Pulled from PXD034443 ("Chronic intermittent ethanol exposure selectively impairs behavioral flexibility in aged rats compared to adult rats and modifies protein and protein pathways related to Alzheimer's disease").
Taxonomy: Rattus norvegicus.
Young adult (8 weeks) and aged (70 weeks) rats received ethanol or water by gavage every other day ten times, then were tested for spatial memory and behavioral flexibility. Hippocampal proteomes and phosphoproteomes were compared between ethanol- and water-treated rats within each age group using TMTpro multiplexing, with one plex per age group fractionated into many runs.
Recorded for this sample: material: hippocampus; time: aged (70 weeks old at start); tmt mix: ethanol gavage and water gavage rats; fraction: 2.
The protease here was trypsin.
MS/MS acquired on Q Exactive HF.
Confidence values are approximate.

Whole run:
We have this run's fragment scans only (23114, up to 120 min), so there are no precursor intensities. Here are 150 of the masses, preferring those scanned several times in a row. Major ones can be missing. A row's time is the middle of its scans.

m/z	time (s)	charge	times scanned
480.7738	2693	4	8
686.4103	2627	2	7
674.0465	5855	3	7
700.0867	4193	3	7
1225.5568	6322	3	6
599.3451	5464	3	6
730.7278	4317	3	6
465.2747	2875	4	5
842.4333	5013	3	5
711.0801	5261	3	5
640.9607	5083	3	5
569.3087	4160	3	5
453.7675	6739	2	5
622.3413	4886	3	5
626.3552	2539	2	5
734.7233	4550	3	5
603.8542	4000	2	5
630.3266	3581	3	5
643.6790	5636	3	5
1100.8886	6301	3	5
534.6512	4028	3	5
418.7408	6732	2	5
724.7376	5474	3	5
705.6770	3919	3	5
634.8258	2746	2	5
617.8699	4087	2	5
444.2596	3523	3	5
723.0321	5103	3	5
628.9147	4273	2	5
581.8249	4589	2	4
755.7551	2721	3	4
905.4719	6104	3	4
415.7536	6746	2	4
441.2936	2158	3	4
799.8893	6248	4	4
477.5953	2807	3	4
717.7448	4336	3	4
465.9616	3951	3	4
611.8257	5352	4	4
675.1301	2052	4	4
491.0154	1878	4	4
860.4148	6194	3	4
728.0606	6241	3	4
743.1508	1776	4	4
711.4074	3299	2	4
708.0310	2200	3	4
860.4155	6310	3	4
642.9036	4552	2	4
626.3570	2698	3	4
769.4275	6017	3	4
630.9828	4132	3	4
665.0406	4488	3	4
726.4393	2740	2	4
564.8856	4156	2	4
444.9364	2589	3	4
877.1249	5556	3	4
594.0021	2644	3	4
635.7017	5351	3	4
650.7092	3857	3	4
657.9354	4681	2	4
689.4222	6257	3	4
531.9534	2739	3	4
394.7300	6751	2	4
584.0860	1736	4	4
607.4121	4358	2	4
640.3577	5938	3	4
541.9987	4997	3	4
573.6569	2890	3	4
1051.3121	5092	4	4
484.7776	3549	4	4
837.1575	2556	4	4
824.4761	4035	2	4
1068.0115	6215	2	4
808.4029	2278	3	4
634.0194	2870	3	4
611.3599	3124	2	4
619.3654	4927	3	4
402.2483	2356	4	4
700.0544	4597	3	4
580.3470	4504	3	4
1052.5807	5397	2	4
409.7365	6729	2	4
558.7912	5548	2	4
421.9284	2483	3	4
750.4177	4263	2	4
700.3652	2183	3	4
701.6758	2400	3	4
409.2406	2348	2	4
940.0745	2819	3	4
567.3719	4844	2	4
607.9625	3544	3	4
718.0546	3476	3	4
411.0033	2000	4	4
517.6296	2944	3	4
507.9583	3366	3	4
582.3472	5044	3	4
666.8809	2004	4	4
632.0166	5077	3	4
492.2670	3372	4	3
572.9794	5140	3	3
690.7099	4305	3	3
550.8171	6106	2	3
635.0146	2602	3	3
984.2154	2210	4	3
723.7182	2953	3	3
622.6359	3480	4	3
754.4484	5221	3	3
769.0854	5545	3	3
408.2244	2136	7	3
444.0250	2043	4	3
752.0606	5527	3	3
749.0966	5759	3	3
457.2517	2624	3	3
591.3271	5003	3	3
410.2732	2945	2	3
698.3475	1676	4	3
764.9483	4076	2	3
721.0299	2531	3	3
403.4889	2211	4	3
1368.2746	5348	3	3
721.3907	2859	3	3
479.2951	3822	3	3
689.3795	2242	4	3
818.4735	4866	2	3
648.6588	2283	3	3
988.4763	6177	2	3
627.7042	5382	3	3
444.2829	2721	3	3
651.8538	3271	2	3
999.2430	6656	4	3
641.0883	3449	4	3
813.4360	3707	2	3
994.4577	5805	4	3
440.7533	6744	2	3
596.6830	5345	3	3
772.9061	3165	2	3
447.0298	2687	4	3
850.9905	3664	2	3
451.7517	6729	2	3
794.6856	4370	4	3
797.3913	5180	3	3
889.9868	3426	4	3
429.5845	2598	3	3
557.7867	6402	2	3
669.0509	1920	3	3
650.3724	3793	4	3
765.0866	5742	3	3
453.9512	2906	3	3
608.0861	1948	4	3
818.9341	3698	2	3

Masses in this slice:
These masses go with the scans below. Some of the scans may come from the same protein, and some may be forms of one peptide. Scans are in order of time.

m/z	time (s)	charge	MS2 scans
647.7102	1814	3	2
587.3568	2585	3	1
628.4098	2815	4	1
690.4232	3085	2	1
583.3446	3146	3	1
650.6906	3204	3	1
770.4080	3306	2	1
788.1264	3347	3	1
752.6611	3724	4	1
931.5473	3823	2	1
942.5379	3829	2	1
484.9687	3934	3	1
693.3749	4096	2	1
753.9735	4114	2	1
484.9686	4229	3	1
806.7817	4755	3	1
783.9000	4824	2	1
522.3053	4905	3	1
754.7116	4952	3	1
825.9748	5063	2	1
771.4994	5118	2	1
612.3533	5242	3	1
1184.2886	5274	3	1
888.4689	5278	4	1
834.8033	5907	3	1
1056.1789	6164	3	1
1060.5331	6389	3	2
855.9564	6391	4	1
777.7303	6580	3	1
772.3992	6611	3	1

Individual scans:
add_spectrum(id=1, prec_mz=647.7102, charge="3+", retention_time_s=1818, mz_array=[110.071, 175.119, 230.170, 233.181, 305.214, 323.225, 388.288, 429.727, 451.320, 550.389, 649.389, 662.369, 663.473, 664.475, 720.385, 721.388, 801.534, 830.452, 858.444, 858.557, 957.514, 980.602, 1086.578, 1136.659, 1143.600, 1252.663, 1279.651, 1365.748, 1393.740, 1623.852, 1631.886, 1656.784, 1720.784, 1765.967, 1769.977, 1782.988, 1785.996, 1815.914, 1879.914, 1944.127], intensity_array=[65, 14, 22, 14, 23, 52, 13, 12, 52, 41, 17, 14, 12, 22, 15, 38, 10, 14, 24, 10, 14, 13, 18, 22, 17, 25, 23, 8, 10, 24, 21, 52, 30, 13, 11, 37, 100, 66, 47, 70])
Ion assignments: y1 (451.320), y2 (550.389), y3 (663.473), b4 (720.385), immonium H (110.071), cleaved tag (305.214)
Sequences that fit:
- [TMTpro]-NATEHVQGHLVK[TMTpro] (confidence 0.90)

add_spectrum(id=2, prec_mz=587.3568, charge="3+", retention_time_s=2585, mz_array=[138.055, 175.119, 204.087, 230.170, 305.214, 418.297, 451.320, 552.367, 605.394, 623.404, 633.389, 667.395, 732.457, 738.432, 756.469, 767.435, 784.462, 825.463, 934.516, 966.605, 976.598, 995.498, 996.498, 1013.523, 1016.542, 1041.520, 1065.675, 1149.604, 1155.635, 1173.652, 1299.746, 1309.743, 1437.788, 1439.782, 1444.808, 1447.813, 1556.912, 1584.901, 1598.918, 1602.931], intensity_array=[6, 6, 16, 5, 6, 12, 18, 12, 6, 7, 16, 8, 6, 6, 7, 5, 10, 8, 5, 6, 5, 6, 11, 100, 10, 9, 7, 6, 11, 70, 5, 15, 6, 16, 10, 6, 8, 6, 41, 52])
Ion assignments: y1 (451.320), y3 (667.395), y6 (976.598), y9 (1299.746), b4 (784.462), b9 (1309.743), b4-NH3 (767.435), a4 (756.469), cleaved tag (305.214)
Sequences that fit:
- [TMTpro]-RPPEPLVTDK[TMTpro] (confidence 0.85)

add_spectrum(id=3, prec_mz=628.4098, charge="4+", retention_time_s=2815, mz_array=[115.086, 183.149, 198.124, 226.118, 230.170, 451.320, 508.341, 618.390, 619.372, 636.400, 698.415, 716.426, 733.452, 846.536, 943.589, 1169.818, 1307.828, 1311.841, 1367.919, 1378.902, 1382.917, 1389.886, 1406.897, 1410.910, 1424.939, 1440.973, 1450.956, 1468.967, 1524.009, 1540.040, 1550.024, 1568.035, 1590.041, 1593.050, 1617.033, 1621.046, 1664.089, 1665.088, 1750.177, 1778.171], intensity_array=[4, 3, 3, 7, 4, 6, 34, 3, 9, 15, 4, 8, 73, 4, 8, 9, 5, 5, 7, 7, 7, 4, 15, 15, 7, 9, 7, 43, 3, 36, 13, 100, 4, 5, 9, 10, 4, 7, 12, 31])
Ion assignments: y1 (451.320), y2 (508.341), y3 (636.400), y4 (733.452), y5 (846.536), y6 (943.589), b2 (1169.818), b4 (1367.919), b5 (1468.967), b6 (1568.035), b7 (1665.088), b8 (1778.171), y3-H2O (618.390), y3-NH3 (619.372), y4-NH3 (716.426), b5-H2O (1450.956), b6-H2O (1550.024), a5 (1440.973), a6 (1540.040), a8 (1750.177), internal PQ-CO (198.124), internal PQ (226.118)
Sequences that fit:
- [TMTpro]-K[TMTpro]K[TMTpro]PTTVPLPQGK[TMTpro] (confidence 0.99)

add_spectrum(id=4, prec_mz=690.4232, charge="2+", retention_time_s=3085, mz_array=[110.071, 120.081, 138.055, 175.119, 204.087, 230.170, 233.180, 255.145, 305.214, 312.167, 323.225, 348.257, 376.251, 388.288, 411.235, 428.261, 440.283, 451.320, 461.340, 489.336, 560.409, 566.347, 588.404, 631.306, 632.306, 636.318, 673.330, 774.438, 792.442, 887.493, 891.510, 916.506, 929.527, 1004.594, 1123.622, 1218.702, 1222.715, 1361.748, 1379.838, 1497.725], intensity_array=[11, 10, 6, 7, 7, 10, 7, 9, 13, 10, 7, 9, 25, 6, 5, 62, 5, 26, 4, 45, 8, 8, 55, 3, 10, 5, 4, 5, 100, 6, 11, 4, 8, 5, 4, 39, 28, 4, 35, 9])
Ion assignments: y1 (451.320), y2 (566.347), y4 (792.442), y5 (891.510), y6 (1004.594), b1 (376.251), b2 (489.336), b3 (588.404), b6 (929.527), y4-H2O (774.438), a1 (348.257), a2 (461.340), a3 (560.409), parent (1379.838), cleaved tag (305.214)
Sequences that fit:
- [TMTpro]-ALVPEDK[TMTpro] (confidence 0.98)

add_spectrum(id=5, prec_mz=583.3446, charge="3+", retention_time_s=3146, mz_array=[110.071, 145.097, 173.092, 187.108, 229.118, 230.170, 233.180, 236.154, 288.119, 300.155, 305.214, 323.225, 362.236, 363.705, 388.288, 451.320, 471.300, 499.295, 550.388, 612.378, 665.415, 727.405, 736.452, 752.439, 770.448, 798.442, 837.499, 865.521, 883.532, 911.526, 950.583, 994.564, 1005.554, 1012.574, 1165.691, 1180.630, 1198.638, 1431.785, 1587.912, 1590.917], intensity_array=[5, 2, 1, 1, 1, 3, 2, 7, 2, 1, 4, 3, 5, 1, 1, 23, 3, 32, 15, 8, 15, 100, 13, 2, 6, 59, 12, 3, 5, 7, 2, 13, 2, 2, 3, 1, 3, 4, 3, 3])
Ion assignments: y1 (451.320), y2 (550.388), y3 (665.415), y4 (736.452), y5 (837.499), y6 (950.583), b1 (362.236), b2 (499.295), b3 (612.378), b4 (727.405), b5 (798.442), b6 (911.526), b7 (1012.574), b9 (1198.638), b7-H2O (994.564), b9-H2O (1180.630), a2 (471.300), a5 (770.448), a6 (883.532), internal TA-CO (145.097), internal TA (173.092), internal LD (229.118), internal TAD (288.119), internal LDA (300.155), immonium H (110.071), cleaved tag (305.214)
Sequences that fit:
- [TMTpro]-GHLDALTADVK[TMTpro] (confidence 0.99)

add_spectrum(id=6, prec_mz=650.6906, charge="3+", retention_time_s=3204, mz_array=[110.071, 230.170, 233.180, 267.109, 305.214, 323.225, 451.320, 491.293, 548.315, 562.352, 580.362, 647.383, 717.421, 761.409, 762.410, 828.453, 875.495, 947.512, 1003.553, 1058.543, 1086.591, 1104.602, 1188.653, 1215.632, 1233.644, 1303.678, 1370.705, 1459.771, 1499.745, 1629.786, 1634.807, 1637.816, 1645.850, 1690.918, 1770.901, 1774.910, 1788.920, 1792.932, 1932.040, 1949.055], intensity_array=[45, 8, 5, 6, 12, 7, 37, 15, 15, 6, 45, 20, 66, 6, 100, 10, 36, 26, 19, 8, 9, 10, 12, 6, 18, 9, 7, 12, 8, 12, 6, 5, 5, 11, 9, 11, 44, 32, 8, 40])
Ion assignments: y1 (451.320), y2 (580.362), y3 (717.421), y5 (947.512), y7 (1188.653), y8 (1303.678), y10 (1459.771), b1 (491.293), b2 (548.315), b3 (647.383), b4 (762.410), b5 (875.495), b6 (1003.553), b7 (1104.602), b8 (1233.644), b9 (1370.705), b10 (1499.745), y2-H2O (562.352), y4-H2O (828.453), y6-NH3 (1058.543), b7-H2O (1086.591), b8-H2O (1215.632), internal EH (267.109), immonium H (110.071), cleaved tag (305.214)
Sequences that fit:
- [TMTpro]-WGVDLQTEHEK[TMTpro] (confidence 0.99)

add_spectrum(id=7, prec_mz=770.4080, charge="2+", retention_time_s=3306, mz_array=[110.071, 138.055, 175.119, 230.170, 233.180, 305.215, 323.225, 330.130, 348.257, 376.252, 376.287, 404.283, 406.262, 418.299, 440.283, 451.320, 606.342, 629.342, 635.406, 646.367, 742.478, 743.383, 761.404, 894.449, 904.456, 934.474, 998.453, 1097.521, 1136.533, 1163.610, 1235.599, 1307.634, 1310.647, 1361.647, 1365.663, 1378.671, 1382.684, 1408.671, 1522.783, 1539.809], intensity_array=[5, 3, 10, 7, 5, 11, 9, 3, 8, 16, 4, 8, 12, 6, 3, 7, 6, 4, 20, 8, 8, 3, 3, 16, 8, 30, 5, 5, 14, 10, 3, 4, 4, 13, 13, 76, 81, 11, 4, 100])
Ion assignments: y1 (175.119), y5 (646.367), y8 (934.474), y10 (1136.533), b1 (404.283), b3 (606.342), b6 (894.449), y5-NH3 (629.342), y6-NH3 (743.383), a1 (376.287), parent-H2O^2 (761.404), parent (1539.809), cleaved tag (305.215)
Sequences that fit:
- [TMTpro]-VSDSSNPFLNR (confidence 0.90)

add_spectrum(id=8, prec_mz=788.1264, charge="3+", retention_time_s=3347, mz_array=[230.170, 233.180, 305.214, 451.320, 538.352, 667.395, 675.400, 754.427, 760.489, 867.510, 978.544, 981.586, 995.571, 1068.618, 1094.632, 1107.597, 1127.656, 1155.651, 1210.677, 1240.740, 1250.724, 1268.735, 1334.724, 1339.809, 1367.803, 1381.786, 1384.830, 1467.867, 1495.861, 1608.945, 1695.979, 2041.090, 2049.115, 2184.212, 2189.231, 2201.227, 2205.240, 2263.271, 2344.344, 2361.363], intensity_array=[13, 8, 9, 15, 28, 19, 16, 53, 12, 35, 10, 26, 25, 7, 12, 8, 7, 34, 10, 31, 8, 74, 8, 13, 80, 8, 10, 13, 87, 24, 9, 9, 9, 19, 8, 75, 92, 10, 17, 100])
Ion assignments: y1 (451.320), y2 (538.352), y3 (667.395), y4 (754.427), y5 (867.510), y6 (995.571), y7 (1094.632), y10 (1381.786), b3 (981.586), b4 (1068.618), b5 (1155.651), b6 (1268.735), b7 (1367.803), b8 (1495.861), b9 (1608.945), b10 (1695.979), y6-NH3 (978.544), b6-H2O (1250.724), b7-H2O^2 (675.400), a5 (1127.656), a6 (1240.740), a7 (1339.809), a8 (1467.867), cleaved tag (305.214)
Sequences that fit:
- [TMTpro]-EK[TMTpro]DSSLVQLSESK[TMTpro] (confidence 0.99)

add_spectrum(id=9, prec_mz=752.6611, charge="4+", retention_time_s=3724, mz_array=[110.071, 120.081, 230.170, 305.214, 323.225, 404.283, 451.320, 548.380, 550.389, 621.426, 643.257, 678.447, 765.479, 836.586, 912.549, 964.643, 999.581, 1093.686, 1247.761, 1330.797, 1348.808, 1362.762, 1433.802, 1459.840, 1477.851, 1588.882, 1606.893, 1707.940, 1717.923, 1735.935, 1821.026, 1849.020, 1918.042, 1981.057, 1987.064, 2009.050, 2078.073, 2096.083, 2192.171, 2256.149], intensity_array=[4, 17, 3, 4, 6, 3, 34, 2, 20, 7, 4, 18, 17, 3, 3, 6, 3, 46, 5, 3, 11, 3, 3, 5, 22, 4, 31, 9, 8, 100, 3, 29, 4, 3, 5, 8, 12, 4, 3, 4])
Ion assignments: y1 (451.320), y2 (550.389), y3 (621.426), y4 (678.447), y5 (765.479), y6 (912.549), y7 (999.581), b1 (404.283), b2 (836.586), b3 (964.643), b4 (1093.686), b6 (1247.761), b7 (1348.808), b8 (1477.851), b9 (1606.893), b10 (1735.935), b11 (1849.020), b12 (2009.050), b13 (2096.083), b7-H2O (1330.797), b8-H2O (1459.840), b9-H2O (1588.882), b10-H2O (1717.923), b13-H2O (2078.073), a10 (1707.940), a11 (1821.026), a12 (1981.057), internal PGTEEE (643.257), immonium F (120.081), cleaved tag (305.214)
Sequences that fit:
- [TMTpro]-VK[TMTpro]QEPGTEEEIC[Carbamidomethyl]SFSGAVK[TMTpro] (confidence 0.99)

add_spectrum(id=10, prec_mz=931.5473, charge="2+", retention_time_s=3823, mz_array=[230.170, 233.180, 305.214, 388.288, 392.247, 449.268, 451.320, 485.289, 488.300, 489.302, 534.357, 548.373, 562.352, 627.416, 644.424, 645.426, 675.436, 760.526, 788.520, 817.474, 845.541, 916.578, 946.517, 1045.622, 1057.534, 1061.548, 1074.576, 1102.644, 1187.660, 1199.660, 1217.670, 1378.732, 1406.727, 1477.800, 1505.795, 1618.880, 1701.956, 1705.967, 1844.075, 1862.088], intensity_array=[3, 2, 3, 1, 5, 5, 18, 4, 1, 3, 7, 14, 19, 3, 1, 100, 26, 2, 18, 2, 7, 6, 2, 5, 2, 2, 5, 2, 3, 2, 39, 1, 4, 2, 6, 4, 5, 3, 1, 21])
Ion assignments: y1 (451.320), y2 (548.373), y3 (645.426), y5 (817.474), y6 (946.517), y8 (1074.576), y9 (1187.660), b1 (392.247), b2 (449.268), b3 (562.352), b4 (675.436), b5 (788.520), b6 (845.541), b7 (916.578), b8 (1045.622), b9 (1102.644), b10 (1217.670), y3-H2O (627.416), b10-H2O (1199.660), a3 (534.357), a5 (760.526), parent (1862.088), cleaved tag (305.214)
Sequences that fit:
- [TMTpro]-SGIIIGAEGDPPK[TMTpro] (confidence 0.99)

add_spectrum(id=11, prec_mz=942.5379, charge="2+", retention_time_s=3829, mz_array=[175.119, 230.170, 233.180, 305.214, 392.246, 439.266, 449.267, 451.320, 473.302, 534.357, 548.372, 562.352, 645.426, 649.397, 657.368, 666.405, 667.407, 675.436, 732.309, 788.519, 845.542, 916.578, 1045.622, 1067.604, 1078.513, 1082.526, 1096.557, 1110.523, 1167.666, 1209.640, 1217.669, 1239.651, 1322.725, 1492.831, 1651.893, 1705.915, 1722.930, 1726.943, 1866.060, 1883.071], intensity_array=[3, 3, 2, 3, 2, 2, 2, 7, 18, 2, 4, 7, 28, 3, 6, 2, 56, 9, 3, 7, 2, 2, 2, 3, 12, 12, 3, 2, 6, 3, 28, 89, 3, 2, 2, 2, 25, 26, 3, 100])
Against scan 10, this peptide measures about 21.98 Da heavier. Shared peaks include scan 10's b4, b5, b6, b7, b8, y1, y2 and y3. Moved by the same mass: that scan's b10 to 1239.651, y8 to 1096.557, y9 to 1209.640.
Ion assignments: y1 (451.320), y2 (548.372), y3 (645.426), y8 (1096.557), y9 (1209.640), y10 (1322.725), y12 (1492.831), b1 (392.246), b2 (449.267), b3 (562.352), b4 (675.436), b5 (788.519), b6 (845.542), b7 (916.578), b8 (1045.622), b10 (1239.651), a3 (534.357), cleaved tag (305.214)
Sequences that fit:
- [TMTpro]-SGIIIGAEGDPPK[TMTpro] with a sodium ion in place of a proton (+21.982 Da); the site is not settled (confidence 0.90)

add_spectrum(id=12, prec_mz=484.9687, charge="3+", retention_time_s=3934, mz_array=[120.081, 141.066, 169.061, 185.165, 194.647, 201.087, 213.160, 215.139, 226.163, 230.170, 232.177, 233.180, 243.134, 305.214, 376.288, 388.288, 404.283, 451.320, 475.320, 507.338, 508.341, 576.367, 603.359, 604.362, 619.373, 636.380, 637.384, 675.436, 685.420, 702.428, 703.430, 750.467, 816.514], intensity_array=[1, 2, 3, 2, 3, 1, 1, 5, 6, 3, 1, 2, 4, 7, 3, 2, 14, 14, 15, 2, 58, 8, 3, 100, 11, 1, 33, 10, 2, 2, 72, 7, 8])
Ion assignments: y1 (451.320), y1^2 (226.163), y2 (508.341), y3 (637.384), y4 (750.467), b1 (404.283), b2 (475.320), b3 (604.362), b4 (703.430), b5 (816.514), y3-H2O (619.373), b4-H2O (685.420), a1 (376.288), a3 (576.367), a4 (675.436), internal VL-CO (185.165), internal AE (201.087), internal VL (213.160), internal LE-CO (215.139), internal LE (243.134), cleaved tag (305.214)
Sequences that fit:
- [TMTpro]-VAEVLEGK[TMTpro] (confidence 0.99)

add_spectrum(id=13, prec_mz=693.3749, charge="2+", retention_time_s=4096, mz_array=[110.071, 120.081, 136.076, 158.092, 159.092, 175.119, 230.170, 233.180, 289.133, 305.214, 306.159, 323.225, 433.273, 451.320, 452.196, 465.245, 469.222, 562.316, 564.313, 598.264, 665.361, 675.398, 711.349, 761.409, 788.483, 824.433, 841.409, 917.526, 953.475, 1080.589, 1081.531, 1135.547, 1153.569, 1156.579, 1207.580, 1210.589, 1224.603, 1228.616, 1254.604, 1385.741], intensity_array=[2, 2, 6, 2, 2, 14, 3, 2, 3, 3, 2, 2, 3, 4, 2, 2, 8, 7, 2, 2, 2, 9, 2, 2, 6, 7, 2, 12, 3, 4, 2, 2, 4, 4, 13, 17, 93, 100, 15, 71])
Ion assignments: y1 (175.119), y2 (306.159), y3 (469.222), y4 (598.264), y5 (711.349), y6 (824.433), y7 (953.475), b1 (433.273), b2 (562.316), b3 (675.398), b4 (788.483), b5 (917.526), b6 (1080.589), y1-NH3 (158.092), y2-NH3 (289.133), y3-NH3 (452.196), parent (1385.741), immonium Y (136.076), cleaved tag (305.214)
Sequences that fit:
- [TMTpro]-QELLEYMR (confidence 0.99)

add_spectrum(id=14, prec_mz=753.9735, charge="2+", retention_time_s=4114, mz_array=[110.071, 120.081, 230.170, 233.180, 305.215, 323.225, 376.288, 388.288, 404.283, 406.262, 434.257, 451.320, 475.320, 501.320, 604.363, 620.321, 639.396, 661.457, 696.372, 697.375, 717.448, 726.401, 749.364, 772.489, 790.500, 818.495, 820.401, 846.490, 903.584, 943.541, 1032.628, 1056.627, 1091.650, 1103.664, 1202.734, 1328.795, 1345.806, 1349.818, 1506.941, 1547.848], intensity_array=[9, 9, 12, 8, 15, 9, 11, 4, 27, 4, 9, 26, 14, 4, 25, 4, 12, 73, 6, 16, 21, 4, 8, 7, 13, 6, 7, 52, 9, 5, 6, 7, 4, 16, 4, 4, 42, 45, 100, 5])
Ion assignments: y1 (451.320), y3 (661.457), y4 (790.500), y5 (903.584), y6 (1032.628), y7 (1103.664), b1 (404.283), b2 (475.320), b3 (604.363), b4 (717.448), b5 (846.490), b6 (943.541), b7 (1056.627), y4-H2O (772.489), a1 (376.288), a5 (818.495), parent (1506.941), cleaved tag (305.215)
Sequences that fit:
- [TMTpro]-VAELEPLK[TMTpro] (confidence 0.99)

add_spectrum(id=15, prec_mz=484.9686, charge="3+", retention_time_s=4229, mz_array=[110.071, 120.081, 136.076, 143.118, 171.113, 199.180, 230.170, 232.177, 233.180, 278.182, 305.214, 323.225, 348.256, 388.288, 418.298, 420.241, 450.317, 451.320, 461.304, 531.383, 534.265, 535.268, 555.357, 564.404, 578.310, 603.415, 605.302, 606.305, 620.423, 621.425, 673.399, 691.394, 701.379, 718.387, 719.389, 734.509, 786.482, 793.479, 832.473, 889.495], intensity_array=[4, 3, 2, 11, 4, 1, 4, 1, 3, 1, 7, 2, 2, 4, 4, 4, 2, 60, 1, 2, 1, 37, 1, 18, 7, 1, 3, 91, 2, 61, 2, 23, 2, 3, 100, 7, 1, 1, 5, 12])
Ion assignments: y1 (451.320), y2 (564.404), y3 (621.425), y4 (734.509), b1 (420.241), b2 (535.268), b3 (606.305), b4 (719.389), b5 (832.473), b6 (889.495), y3-H2O (603.415), b4-H2O (701.379), a3 (578.310), a4 (691.394), internal IG-CO (143.118), internal IG (171.113), cleaved tag (305.214)
Sequences that fit:
- [TMTpro]-DDALIGLK[TMTpro] (confidence 0.99)

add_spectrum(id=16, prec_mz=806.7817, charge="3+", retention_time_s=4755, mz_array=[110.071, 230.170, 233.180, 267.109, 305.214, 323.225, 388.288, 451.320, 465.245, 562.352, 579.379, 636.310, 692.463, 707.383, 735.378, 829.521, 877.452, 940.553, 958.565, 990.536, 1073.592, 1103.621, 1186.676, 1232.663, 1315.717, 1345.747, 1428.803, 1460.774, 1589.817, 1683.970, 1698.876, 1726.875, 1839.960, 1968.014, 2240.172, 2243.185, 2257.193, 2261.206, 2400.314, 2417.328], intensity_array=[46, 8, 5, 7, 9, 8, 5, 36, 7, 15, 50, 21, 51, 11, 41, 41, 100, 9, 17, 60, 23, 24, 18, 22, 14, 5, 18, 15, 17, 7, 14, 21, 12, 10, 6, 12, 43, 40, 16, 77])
Ion assignments: y1 (451.320), y2 (579.379), y3 (692.463), y4 (829.521), y5 (958.565), y6 (1073.592), y7 (1186.676), y8 (1315.717), y9 (1428.803), y12 (1683.970), b1 (465.245), b3 (636.310), b4 (735.378), b6 (877.452), b7 (990.536), b8 (1103.621), b9 (1232.663), b10 (1345.747), b11 (1460.774), b12 (1589.817), b13 (1726.875), b14 (1839.960), b15 (1968.014), y2-NH3 (562.352), y5-H2O (940.553), a4 (707.383), a13 (1698.876), internal EH (267.109), immonium H (110.071), cleaved tag (305.214)
Sequences that fit:
- [TMTpro]-C[Carbamidomethyl]GNVAAILELDEHLQK[TMTpro] (confidence 0.99)

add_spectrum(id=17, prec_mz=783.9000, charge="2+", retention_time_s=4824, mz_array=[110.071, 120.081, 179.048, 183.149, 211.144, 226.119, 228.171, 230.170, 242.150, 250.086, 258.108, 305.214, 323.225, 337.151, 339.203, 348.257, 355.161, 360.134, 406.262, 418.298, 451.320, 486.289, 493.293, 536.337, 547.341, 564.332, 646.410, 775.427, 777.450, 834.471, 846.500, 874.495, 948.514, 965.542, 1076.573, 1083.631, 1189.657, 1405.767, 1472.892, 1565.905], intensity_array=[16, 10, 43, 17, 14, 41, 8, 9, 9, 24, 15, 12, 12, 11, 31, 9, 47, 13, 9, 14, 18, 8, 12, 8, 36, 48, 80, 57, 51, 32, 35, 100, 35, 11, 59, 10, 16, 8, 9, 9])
Ion assignments: y1 (179.048), y2 (250.086), b1 (418.298), b2 (547.341), b3 (646.410), b4 (777.450), b5 (834.471), b6 (948.514), b7 (1076.573), b8 (1189.657), y3-H2O (360.134), cleaved tag (305.214)
Sequences that fit:
- [TMTpro]-LEVMGNQLQAC[Carbamidomethyl] (confidence 0.99)

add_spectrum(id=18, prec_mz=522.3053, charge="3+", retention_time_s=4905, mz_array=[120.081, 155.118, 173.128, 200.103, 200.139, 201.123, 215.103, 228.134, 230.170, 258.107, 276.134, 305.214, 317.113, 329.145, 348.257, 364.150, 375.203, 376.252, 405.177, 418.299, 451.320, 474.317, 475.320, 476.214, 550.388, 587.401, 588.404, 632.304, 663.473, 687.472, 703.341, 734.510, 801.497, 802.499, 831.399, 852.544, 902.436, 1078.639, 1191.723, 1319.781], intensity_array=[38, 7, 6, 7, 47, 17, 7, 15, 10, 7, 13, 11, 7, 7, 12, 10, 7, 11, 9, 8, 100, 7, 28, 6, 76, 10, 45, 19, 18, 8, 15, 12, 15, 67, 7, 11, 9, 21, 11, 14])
Ion assignments: y1 (451.320), y2 (550.388), y3 (663.473), y4 (734.510), b2 (228.134), b3 (375.203), b5 (632.304), b6 (703.341), b7 (831.399), b8 (902.436), a2 (200.139), internal AQ (200.103), internal QE (258.107), internal FQ (276.134), internal QEA (329.145), internal FQE (405.177), internal FQEA (476.214), immonium F (120.081), cleaved tag (305.214)
Sequences that fit:
- NIFQEAQALVK[TMTpro] (confidence 0.99)

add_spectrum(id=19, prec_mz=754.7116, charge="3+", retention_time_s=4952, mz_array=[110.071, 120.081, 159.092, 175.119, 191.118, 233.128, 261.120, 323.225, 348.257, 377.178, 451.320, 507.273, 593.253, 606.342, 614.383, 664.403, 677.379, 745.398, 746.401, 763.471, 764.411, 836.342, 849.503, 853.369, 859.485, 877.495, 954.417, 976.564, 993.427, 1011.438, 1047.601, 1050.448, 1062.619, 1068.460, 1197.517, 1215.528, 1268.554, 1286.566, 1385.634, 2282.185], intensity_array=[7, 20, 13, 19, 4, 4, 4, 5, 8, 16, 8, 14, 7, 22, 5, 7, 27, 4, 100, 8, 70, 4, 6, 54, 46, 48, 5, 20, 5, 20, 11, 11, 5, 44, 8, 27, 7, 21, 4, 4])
Ion assignments: y1 (175.119), y3 (377.178), y5 (593.253), y7 (853.369), y8 (954.417), y9 (1011.438), y10 (1068.460), y11 (1215.528), y12 (1286.566), y13 (1385.634), b2 (507.273), b3 (606.342), b4 (677.379), b5 (764.411), b6 (877.495), b7 (976.564), b8 (1047.601), y7-NH3 (836.342), y9-H2O (993.427), y10-H2O (1050.448), y11-H2O (1197.517), y12-H2O (1268.554), b5-H2O (746.401), b6-H2O (859.485), a6 (849.503), immonium F (120.081)
Sequences that fit:
- [TMTpro]-SDVASLVAFGGTPYTDSDR (confidence 0.99)

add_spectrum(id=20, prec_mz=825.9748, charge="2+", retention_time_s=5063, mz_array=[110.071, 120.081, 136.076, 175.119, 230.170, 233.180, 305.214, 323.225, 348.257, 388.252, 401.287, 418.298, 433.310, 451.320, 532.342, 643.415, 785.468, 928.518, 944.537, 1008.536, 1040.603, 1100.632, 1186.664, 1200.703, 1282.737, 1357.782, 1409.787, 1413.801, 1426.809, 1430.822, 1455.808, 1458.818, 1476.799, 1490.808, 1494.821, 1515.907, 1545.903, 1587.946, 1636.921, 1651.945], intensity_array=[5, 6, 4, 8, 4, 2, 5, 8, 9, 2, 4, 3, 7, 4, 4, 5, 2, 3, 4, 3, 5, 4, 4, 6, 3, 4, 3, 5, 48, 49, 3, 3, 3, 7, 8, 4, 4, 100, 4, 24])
Ion assignments: y1 (175.119), y3 (401.287), y5 (643.415), y9 (1100.632), b6 (1008.536), b6-CH4SO (944.537), b8-CH4SO (1186.664), b10-H2O (1458.818), cleaved tag (305.214)
Sequences that fit:
- [TMTpro]-M[Oxidation]VNLTELELIR (confidence 0.90)

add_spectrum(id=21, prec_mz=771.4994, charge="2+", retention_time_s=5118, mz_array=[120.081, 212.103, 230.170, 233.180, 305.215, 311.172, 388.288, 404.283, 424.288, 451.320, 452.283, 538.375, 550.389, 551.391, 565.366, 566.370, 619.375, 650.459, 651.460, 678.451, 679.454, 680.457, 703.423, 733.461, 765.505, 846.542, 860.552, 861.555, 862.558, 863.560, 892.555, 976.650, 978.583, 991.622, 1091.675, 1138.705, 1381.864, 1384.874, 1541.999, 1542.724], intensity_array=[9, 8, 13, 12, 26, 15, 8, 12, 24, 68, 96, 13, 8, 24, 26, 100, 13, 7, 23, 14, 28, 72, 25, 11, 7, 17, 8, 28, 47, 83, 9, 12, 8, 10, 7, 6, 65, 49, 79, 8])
Ion assignments: y1 (451.320), y2 (550.389), b1 (404.283), b3 (619.375), b7 (1091.675), parent (1541.999), immonium F (120.081), cleaved tag (305.215)
Sequences that fit:
- [TMTpro]-VTNLFIVK[TMTpro] (confidence 0.90)

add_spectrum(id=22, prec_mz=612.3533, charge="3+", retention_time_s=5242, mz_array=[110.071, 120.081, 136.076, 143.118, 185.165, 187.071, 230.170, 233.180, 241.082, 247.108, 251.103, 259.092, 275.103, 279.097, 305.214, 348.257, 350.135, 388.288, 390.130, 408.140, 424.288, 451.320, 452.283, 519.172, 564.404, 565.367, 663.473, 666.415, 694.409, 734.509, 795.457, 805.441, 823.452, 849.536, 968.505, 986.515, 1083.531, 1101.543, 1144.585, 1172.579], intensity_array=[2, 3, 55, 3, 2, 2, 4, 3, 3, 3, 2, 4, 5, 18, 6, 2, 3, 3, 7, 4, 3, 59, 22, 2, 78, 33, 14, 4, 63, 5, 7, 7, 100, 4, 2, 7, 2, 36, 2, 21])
Ion assignments: y1 (451.320), y2 (564.404), y3 (663.473), y4 (734.509), y5 (849.536), b1 (452.283), b2 (565.367), b3 (694.409), b4 (823.452), b5 (986.515), b6 (1101.543), b7 (1172.579), b4-H2O (805.441), b5-H2O (968.505), b6-H2O (1083.531), a1 (424.288), a3 (666.415), a4 (795.457), a7 (1144.585), internal DA (187.071), internal EE-H2O (241.082), internal YD-CO (251.103), internal EE (259.092), internal YD (279.097), internal YDA (350.135), internal EYD-H2O (390.130), internal EYD (408.140), immonium F (120.081), immonium Y (136.076), cleaved tag (305.214)
Sequences that fit:
- [TMTpro]-FLEEYDAVLK[TMTpro] (confidence 0.99)

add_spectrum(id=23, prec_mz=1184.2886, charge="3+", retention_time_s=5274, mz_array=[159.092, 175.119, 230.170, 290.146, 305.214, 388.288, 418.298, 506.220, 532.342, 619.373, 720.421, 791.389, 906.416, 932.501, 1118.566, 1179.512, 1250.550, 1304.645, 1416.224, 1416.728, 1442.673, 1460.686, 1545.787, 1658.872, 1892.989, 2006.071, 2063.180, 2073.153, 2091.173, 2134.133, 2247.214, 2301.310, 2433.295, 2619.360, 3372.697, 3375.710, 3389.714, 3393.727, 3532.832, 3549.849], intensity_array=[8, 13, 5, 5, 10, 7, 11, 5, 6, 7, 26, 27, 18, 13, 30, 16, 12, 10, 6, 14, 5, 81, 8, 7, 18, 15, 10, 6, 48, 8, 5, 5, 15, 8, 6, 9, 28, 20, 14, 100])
Ion assignments: y1 (175.119), y2 (290.146), y4 (506.220), y7 (791.389), y8 (906.416), y11 (1179.512), y12 (1250.550), y14 (1460.686), y15 (1892.989), y16 (2006.071), y17 (2134.133), y18 (2247.214), y19 (2433.295), y21 (2619.360), y23^2 (1416.224), b1 (418.298), b2 (532.342), b3 (619.373), b4 (720.421), b6 (932.501), b8 (1118.566), b9 (1304.645), b11 (1545.787), b12 (1658.872), b13 (2091.173), b15 (2301.310), y14-H2O (1442.673), b13-H2O (2073.153), a13 (2063.180), immonium W (159.092), cleaved tag (305.214), y23^2 iso1 (1416.728)
Sequences that fit:
- [TMTpro]-LNSTPDADWLQLK[TMTpro]PLAGTDDSVVSEDR (confidence 0.99)

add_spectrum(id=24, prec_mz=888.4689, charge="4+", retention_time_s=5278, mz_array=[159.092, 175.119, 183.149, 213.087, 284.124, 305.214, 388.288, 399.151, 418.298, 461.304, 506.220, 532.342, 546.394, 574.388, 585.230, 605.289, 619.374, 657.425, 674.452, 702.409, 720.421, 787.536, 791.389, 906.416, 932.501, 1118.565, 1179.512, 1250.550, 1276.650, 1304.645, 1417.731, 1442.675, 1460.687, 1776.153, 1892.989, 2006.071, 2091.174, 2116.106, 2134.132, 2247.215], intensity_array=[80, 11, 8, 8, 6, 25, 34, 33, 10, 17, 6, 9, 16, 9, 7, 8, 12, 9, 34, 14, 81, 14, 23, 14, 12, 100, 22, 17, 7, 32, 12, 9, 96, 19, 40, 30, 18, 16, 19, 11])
The same neutral mass as scan 23, at another charge and at about the same time. Shared peaks include scan 23's y8, y11, y12, y14, y15, y16, y17 and y18.
Ion assignments: y1 (175.119), y4 (506.220), y5 (605.289), y7 (791.389), y8 (906.416), y11 (1179.512), y12 (1250.550), y14 (1460.687), y15 (1892.989), y16 (2006.071), y17 (2134.132), y18 (2247.215), b1 (418.298), b2 (532.342), b3 (619.374), b4 (720.421), b6 (932.501), b8 (1118.565), b9 (1304.645), b10 (1417.731), b13 (2091.174), y14-H2O (1442.675), y17-H2O (2116.106), b4-H2O (702.409), a9 (1276.650), internal PD (213.087), internal PDA (284.124), internal PDAD (399.151), internal LK[TMTpro] (546.394), internal PDADW (585.230), internal QLK[TMTpro] (674.452), internal LQLK[TMTpro] (787.536), immonium W (159.092), cleaved tag (305.214)
Sequences that fit:
- [TMTpro]-LNSTPDADWLQLK[TMTpro]PLAGTDDSVVSEDR (confidence 0.99)

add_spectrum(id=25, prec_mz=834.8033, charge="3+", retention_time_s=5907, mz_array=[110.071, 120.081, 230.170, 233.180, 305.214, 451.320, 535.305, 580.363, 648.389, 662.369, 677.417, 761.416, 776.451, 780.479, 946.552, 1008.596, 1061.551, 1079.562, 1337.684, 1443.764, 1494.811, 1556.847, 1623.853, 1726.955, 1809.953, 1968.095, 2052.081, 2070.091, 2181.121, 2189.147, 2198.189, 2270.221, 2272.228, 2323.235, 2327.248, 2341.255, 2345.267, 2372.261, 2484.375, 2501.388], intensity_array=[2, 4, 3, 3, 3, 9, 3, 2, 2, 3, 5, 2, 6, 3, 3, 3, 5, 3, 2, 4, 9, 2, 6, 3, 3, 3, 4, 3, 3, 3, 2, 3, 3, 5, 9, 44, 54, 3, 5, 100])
Ion assignments: y1 (451.320), y2 (580.363), y4 (780.479), y6 (1008.596), y10 (1443.764), y11 (1556.847), y13 (1726.955), y15 (1968.095), b2 (535.305), b3 (648.389), b4 (776.451), b6 (946.552), b11 (1494.811), b12 (1623.853), b14 (1809.953), b16 (2052.081), cleaved tag (305.214)
Sequences that fit:
- [TMTpro]-TELQGLIGQLDEVSLEK[TMTpro] with a sodium ion in place of a proton (+21.982 Da) (unlocalised) (confidence 0.90)

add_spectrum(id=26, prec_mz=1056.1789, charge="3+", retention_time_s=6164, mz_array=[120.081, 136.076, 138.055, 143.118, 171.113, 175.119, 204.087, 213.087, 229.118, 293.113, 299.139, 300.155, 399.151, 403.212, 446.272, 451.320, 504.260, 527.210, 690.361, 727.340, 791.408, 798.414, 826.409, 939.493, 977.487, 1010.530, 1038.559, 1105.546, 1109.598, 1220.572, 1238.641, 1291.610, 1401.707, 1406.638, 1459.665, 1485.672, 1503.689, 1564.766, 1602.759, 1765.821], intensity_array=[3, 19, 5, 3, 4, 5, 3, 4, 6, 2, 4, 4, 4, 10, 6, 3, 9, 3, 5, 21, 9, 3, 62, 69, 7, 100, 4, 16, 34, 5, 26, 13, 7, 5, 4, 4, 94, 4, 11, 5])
Ion assignments: y1 (175.119), y3 (403.212), y4 (504.260), y6 (690.361), y7 (791.408), y8 (977.487), y9 (1105.546), y10 (1220.572), y11 (1291.610), y12 (1406.638), y13 (1503.689), y14 (1602.759), y15 (1765.821), b3 (727.340), b4 (826.409), b5 (939.493), b6 (1010.530), b7 (1109.598), b8 (1238.641), b9 (1401.707), b10 (1564.766), y13-H2O (1485.672), a4 (798.414), internal AV-CO (143.118), internal AV (171.113), internal PD (213.087), internal VE (229.118), internal EY (293.113), internal AVE (300.155), internal PDAD (399.151), internal PDADQ (527.210), immonium F (120.081), immonium Y (136.076)
Sequences that fit:
- [TMTpro]-C[Carbamidomethyl]FDVLAVEYYVPDADQWTSVTPMR (confidence 0.99)

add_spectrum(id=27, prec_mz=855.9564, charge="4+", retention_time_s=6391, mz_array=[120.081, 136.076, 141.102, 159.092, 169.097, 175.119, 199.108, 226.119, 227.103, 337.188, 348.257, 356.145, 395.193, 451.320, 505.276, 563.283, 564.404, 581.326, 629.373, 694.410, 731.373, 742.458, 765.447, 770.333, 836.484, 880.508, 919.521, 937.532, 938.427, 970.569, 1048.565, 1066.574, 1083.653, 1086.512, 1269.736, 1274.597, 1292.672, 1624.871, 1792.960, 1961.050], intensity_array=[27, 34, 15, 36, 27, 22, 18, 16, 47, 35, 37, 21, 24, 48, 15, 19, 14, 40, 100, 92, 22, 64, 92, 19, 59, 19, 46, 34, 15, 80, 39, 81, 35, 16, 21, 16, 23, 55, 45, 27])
Ion assignments: y1 (175.119), y6 (629.373), y7 (742.458), y9 (970.569), y10 (1083.653), y11 (1269.736), y14 (1624.871), y16 (1792.960), y18 (1961.050), b2 (581.326), b3 (694.410), b4 (765.447), b5 (836.484), b6 (937.532), b7 (1066.574), b9 (1292.672), b6-H2O (919.521), b7-H2O (1048.565), internal PA-CO (141.102), internal PA (169.097), internal EP-CO (199.108), internal EP (227.103), internal PAPA (337.188), internal EPE (356.145), internal PEPA (395.193), internal PAPAPA (505.276), internal PEPAPA (563.283), internal PEEWLD (770.333), immonium F (120.081), immonium W (159.092)
Sequences that fit:
- [TMTpro]-EFLAATEPEPAPAPAPEEWLDILGNGLLR (confidence 0.99)

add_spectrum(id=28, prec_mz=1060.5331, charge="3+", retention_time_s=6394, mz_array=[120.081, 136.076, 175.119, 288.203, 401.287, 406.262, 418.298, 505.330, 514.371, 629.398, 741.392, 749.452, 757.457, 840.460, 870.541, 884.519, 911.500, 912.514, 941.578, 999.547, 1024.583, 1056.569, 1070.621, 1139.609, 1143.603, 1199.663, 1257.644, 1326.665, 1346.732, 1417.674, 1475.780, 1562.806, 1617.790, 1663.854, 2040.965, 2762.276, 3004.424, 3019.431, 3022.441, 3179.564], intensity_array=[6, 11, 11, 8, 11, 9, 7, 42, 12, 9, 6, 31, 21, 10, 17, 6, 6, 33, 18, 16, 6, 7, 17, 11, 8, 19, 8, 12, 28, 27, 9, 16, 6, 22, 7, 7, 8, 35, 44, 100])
Ion assignments: y1 (175.119), y2 (288.203), y3 (401.287), y4 (514.371), y5 (629.398), y6 (757.457), y7 (870.541), y8 (941.578), y9 (1070.621), y10 (1199.663), y11 (1346.732), y12 (1475.780), y13 (1562.806), y14 (1663.854), b1 (406.262), b2 (505.330), b4 (749.452), b5 (912.514), b6 (999.547), b7 (1056.569), b8 (1143.603), b9 (1257.644), b10 (1417.674), b12 (1617.790), b22-NH3 (2762.276), a5 (884.519), immonium F (120.081), immonium Y (136.076)
Sequences that fit:
- [TMTpro]-TVPFYSGSNC[Carbamidomethyl]VTSEFEEAIQDIILR (confidence 0.99)

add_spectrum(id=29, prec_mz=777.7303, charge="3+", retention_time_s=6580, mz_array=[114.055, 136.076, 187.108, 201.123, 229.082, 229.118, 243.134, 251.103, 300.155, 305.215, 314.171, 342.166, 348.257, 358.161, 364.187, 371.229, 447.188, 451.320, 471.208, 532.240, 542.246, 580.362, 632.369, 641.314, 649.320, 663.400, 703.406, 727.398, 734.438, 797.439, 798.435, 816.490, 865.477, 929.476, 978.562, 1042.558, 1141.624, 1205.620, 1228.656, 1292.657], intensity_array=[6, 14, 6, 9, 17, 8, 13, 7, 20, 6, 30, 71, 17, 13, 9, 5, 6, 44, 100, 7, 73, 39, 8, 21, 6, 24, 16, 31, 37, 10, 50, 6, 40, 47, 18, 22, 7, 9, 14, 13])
Ion assignments: y1 (451.320), y2 (580.362), y3 (727.398), y4 (798.435), y5 (929.476), y6 (1042.558), y7 (1205.620), y8 (1292.657), b1 (114.055), b2 (229.082), b3 (342.166), b4 (471.208), b5 (542.246), b6 (641.314), y3-CH4SO (663.400), y4-CH4SO (734.438), y5-CH4SO (865.477), y6-CH4SO (978.562), y7-CH4SO (1141.624), y8-CH4SO (1228.656), a3 (314.171), internal VS (187.108), internal DL-CO (201.123), internal DL (229.118), internal LE (243.134), internal SY (251.103), internal EAV (300.155), internal DLE (358.161), internal SYL (364.187), immonium Y (136.076), cleaved tag (305.215)
Sequences that fit:
- [Acetyl]-ADLEAVLADVSYLMAM[Oxidation]EK[TMTpro] (confidence 0.99)

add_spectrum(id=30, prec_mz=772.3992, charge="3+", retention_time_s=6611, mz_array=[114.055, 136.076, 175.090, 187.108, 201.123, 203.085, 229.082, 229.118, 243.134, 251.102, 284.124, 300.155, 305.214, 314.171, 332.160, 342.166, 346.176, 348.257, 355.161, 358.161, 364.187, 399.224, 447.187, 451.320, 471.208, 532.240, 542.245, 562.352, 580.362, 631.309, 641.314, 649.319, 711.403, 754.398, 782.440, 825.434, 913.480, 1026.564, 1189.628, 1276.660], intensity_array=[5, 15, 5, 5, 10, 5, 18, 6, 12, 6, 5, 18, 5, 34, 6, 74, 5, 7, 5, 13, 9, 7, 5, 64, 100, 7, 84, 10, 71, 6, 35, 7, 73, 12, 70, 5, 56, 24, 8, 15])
Compared with scan 29, the neutral mass is about 15.99 Da lighter. Shared peaks include that scan's b1, b2, b3, b4, b5, b6, y1 and y2. Moved by the same mass: scan 29's y3 to 711.403, y4 to 782.440, y5 to 913.480, y6 to 1026.564, y7 to 1189.628.
Ion assignments: y1 (451.320), y2 (580.362), y3 (711.403), y4 (782.440), y5 (913.480), y6 (1026.564), y7 (1189.628), y8 (1276.660), b1 (114.055), b2 (229.082), b3 (342.166), b4 (471.208), b5 (542.245), b6 (641.314), b7 (754.398), b8 (825.434), y2-H2O (562.352), a3 (314.171), internal MA-CO (175.090), internal VS (187.108), internal DL-CO (201.123), internal MA (203.085), internal DL (229.118), internal LE (243.134), internal SY (251.102), internal EAV (300.155), internal SYL-H2O (346.176), internal DLE (358.161), internal SYL (364.187), internal VLAD (399.224), immonium Y (136.076), cleaved tag (305.214)
Sequences that fit:
- [Acetyl]-ADLEAVLADVSYLMAMEK[TMTpro] (confidence 0.99)

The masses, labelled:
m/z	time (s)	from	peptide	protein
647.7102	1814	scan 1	[TMTpro]-NATEHVQGHLVK[TMTpro]	Grk2
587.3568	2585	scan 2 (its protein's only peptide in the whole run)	[TMTpro]-RPPEPLVTDK[TMTpro]	Retsat (rests on one peptide)
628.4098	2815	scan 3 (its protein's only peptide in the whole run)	[TMTpro]-K[TMTpro]K[TMTpro]PTTVPLPQGK[TMTpro]	Sec63 (rests on one peptide)
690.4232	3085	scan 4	[TMTpro]-ALVPEDK[TMTpro]	Slc39a10
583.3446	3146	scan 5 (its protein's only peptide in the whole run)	[TMTpro]-GHLDALTADVK[TMTpro]	Nup107 (rests on one peptide)
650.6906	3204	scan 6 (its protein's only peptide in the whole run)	[TMTpro]-WGVDLQTEHEK[TMTpro]	Nars2 (rests on one peptide)
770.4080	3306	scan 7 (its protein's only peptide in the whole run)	[TMTpro]-VSDSSNPFLNR	Car10 (rests on one peptide)
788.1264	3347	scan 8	[TMTpro]-EK[TMTpro]DSSLVQLSESK[TMTpro]	Calcoco1
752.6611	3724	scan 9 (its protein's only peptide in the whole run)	[TMTpro]-VK[TMTpro]QEPGTEEEIC[Carbamidomethyl]SFSGAVK[TMTpro]	Trim33 (rests on one peptide)
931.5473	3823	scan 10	[TMTpro]-SGIIIGAEGDPPK[TMTpro]	Slc8a2
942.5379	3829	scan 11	[TMTpro]-SGIIIGAEGDPPK[TMTpro] with a sodium ion in place of a proton (+21.982 Da) (unlocalised)	Slc8a2
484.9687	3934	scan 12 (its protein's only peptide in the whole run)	[TMTpro]-VAEVLEGK[TMTpro]	Aarsd1 (rests on one peptide)
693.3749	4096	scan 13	[TMTpro]-QELLEYMR	Calcoco1
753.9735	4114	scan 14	[TMTpro]-VAELEPLK[TMTpro]	Calcoco1
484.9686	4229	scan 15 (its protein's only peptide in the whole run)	[TMTpro]-DDALIGLK[TMTpro]	Coq2 (rests on one peptide)
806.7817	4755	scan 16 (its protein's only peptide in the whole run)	[TMTpro]-C[Carbamidomethyl]GNVAAILELDEHLQK[TMTpro]	Ppp4c (rests on one peptide)
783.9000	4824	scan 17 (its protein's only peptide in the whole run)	[TMTpro]-LEVMGNQLQAC[Carbamidomethyl]	Slmap (rests on one peptide)
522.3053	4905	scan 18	NIFQEAQALVK[TMTpro]	Bag5
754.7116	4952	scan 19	[TMTpro]-SDVASLVAFGGTPYTDSDR	Klhl26
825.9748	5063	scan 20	[TMTpro]-M[Oxidation]VNLTELELIR	Lrrc8a
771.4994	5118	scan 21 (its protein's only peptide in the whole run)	[TMTpro]-VTNLFIVK[TMTpro]	Rttn (rests on one peptide)
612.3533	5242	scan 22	[TMTpro]-FLEEYDAVLK[TMTpro]	Slc39a10
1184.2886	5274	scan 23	[TMTpro]-LNSTPDADWLQLK[TMTpro]PLAGTDDSVVSEDR	Slc39a10
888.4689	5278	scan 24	[TMTpro]-LNSTPDADWLQLK[TMTpro]PLAGTDDSVVSEDR	Slc39a10
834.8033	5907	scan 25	[TMTpro]-TELQGLIGQLDEVSLEK[TMTpro], carrying a sodium ion in place of a proton (+21.982 Da) at an undetermined site	Bag5
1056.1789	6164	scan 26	[TMTpro]-C[Carbamidomethyl]FDVLAVEYYVPDADQWTSVTPMR	Klhl26
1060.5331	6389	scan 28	[TMTpro]-TVPFYSGSNC[Carbamidomethyl]VTSEFEEAIQDIILR	Bag5
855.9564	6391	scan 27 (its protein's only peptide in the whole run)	[TMTpro]-EFLAATEPEPAPAPAPEEWLDILGNGLLR	Fkbp8 (rests on one peptide)
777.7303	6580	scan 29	[Acetyl]-ADLEAVLADVSYLMAM[Oxidation]EK[TMTpro]	Grk2 (or a close relative)
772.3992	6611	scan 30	[Acetyl]-ADLEAVLADVSYLMAMEK[TMTpro]	Grk2 (or a close relative)

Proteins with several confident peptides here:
- Scans 1, 29 and 30: 2 peptides of Beta-adrenergic receptor kinase 1 (Grk2, P26817). These scans cover residues 2-19 and 127-138 of its 689 residues. 1 of the peptides could also come from a close relative.
- Scans 4, 22, 23 and 24: 3 peptides of Solute carrier family 39 member 10 (Slc39a10, D4A517). These scans cover residues 405-411, 500-509 and 562-588 of its 844 residues.
- Scans 8, 13 and 14: 3 peptides of Calcium-binding and coiled-coil domain-containing protein 1 (Calcoco1, Q66HR5). These scans cover residues 335-342, 457-469 and 494-501 of its 691 residues.
- Scans 18, 25 and 28: 3 peptides of BAG family molecular chaperone regulator 5 (Bag5, Q5QJC9). These scans cover residues 96-106, 109-133 and 308-324 of its 447 residues.
- Scans 19 and 26: 2 peptides of Kelch-like family member 26 (Klhl26, A0ABK0LIM8). These scans cover residues 332-350 and 549-572 of its 641 residues.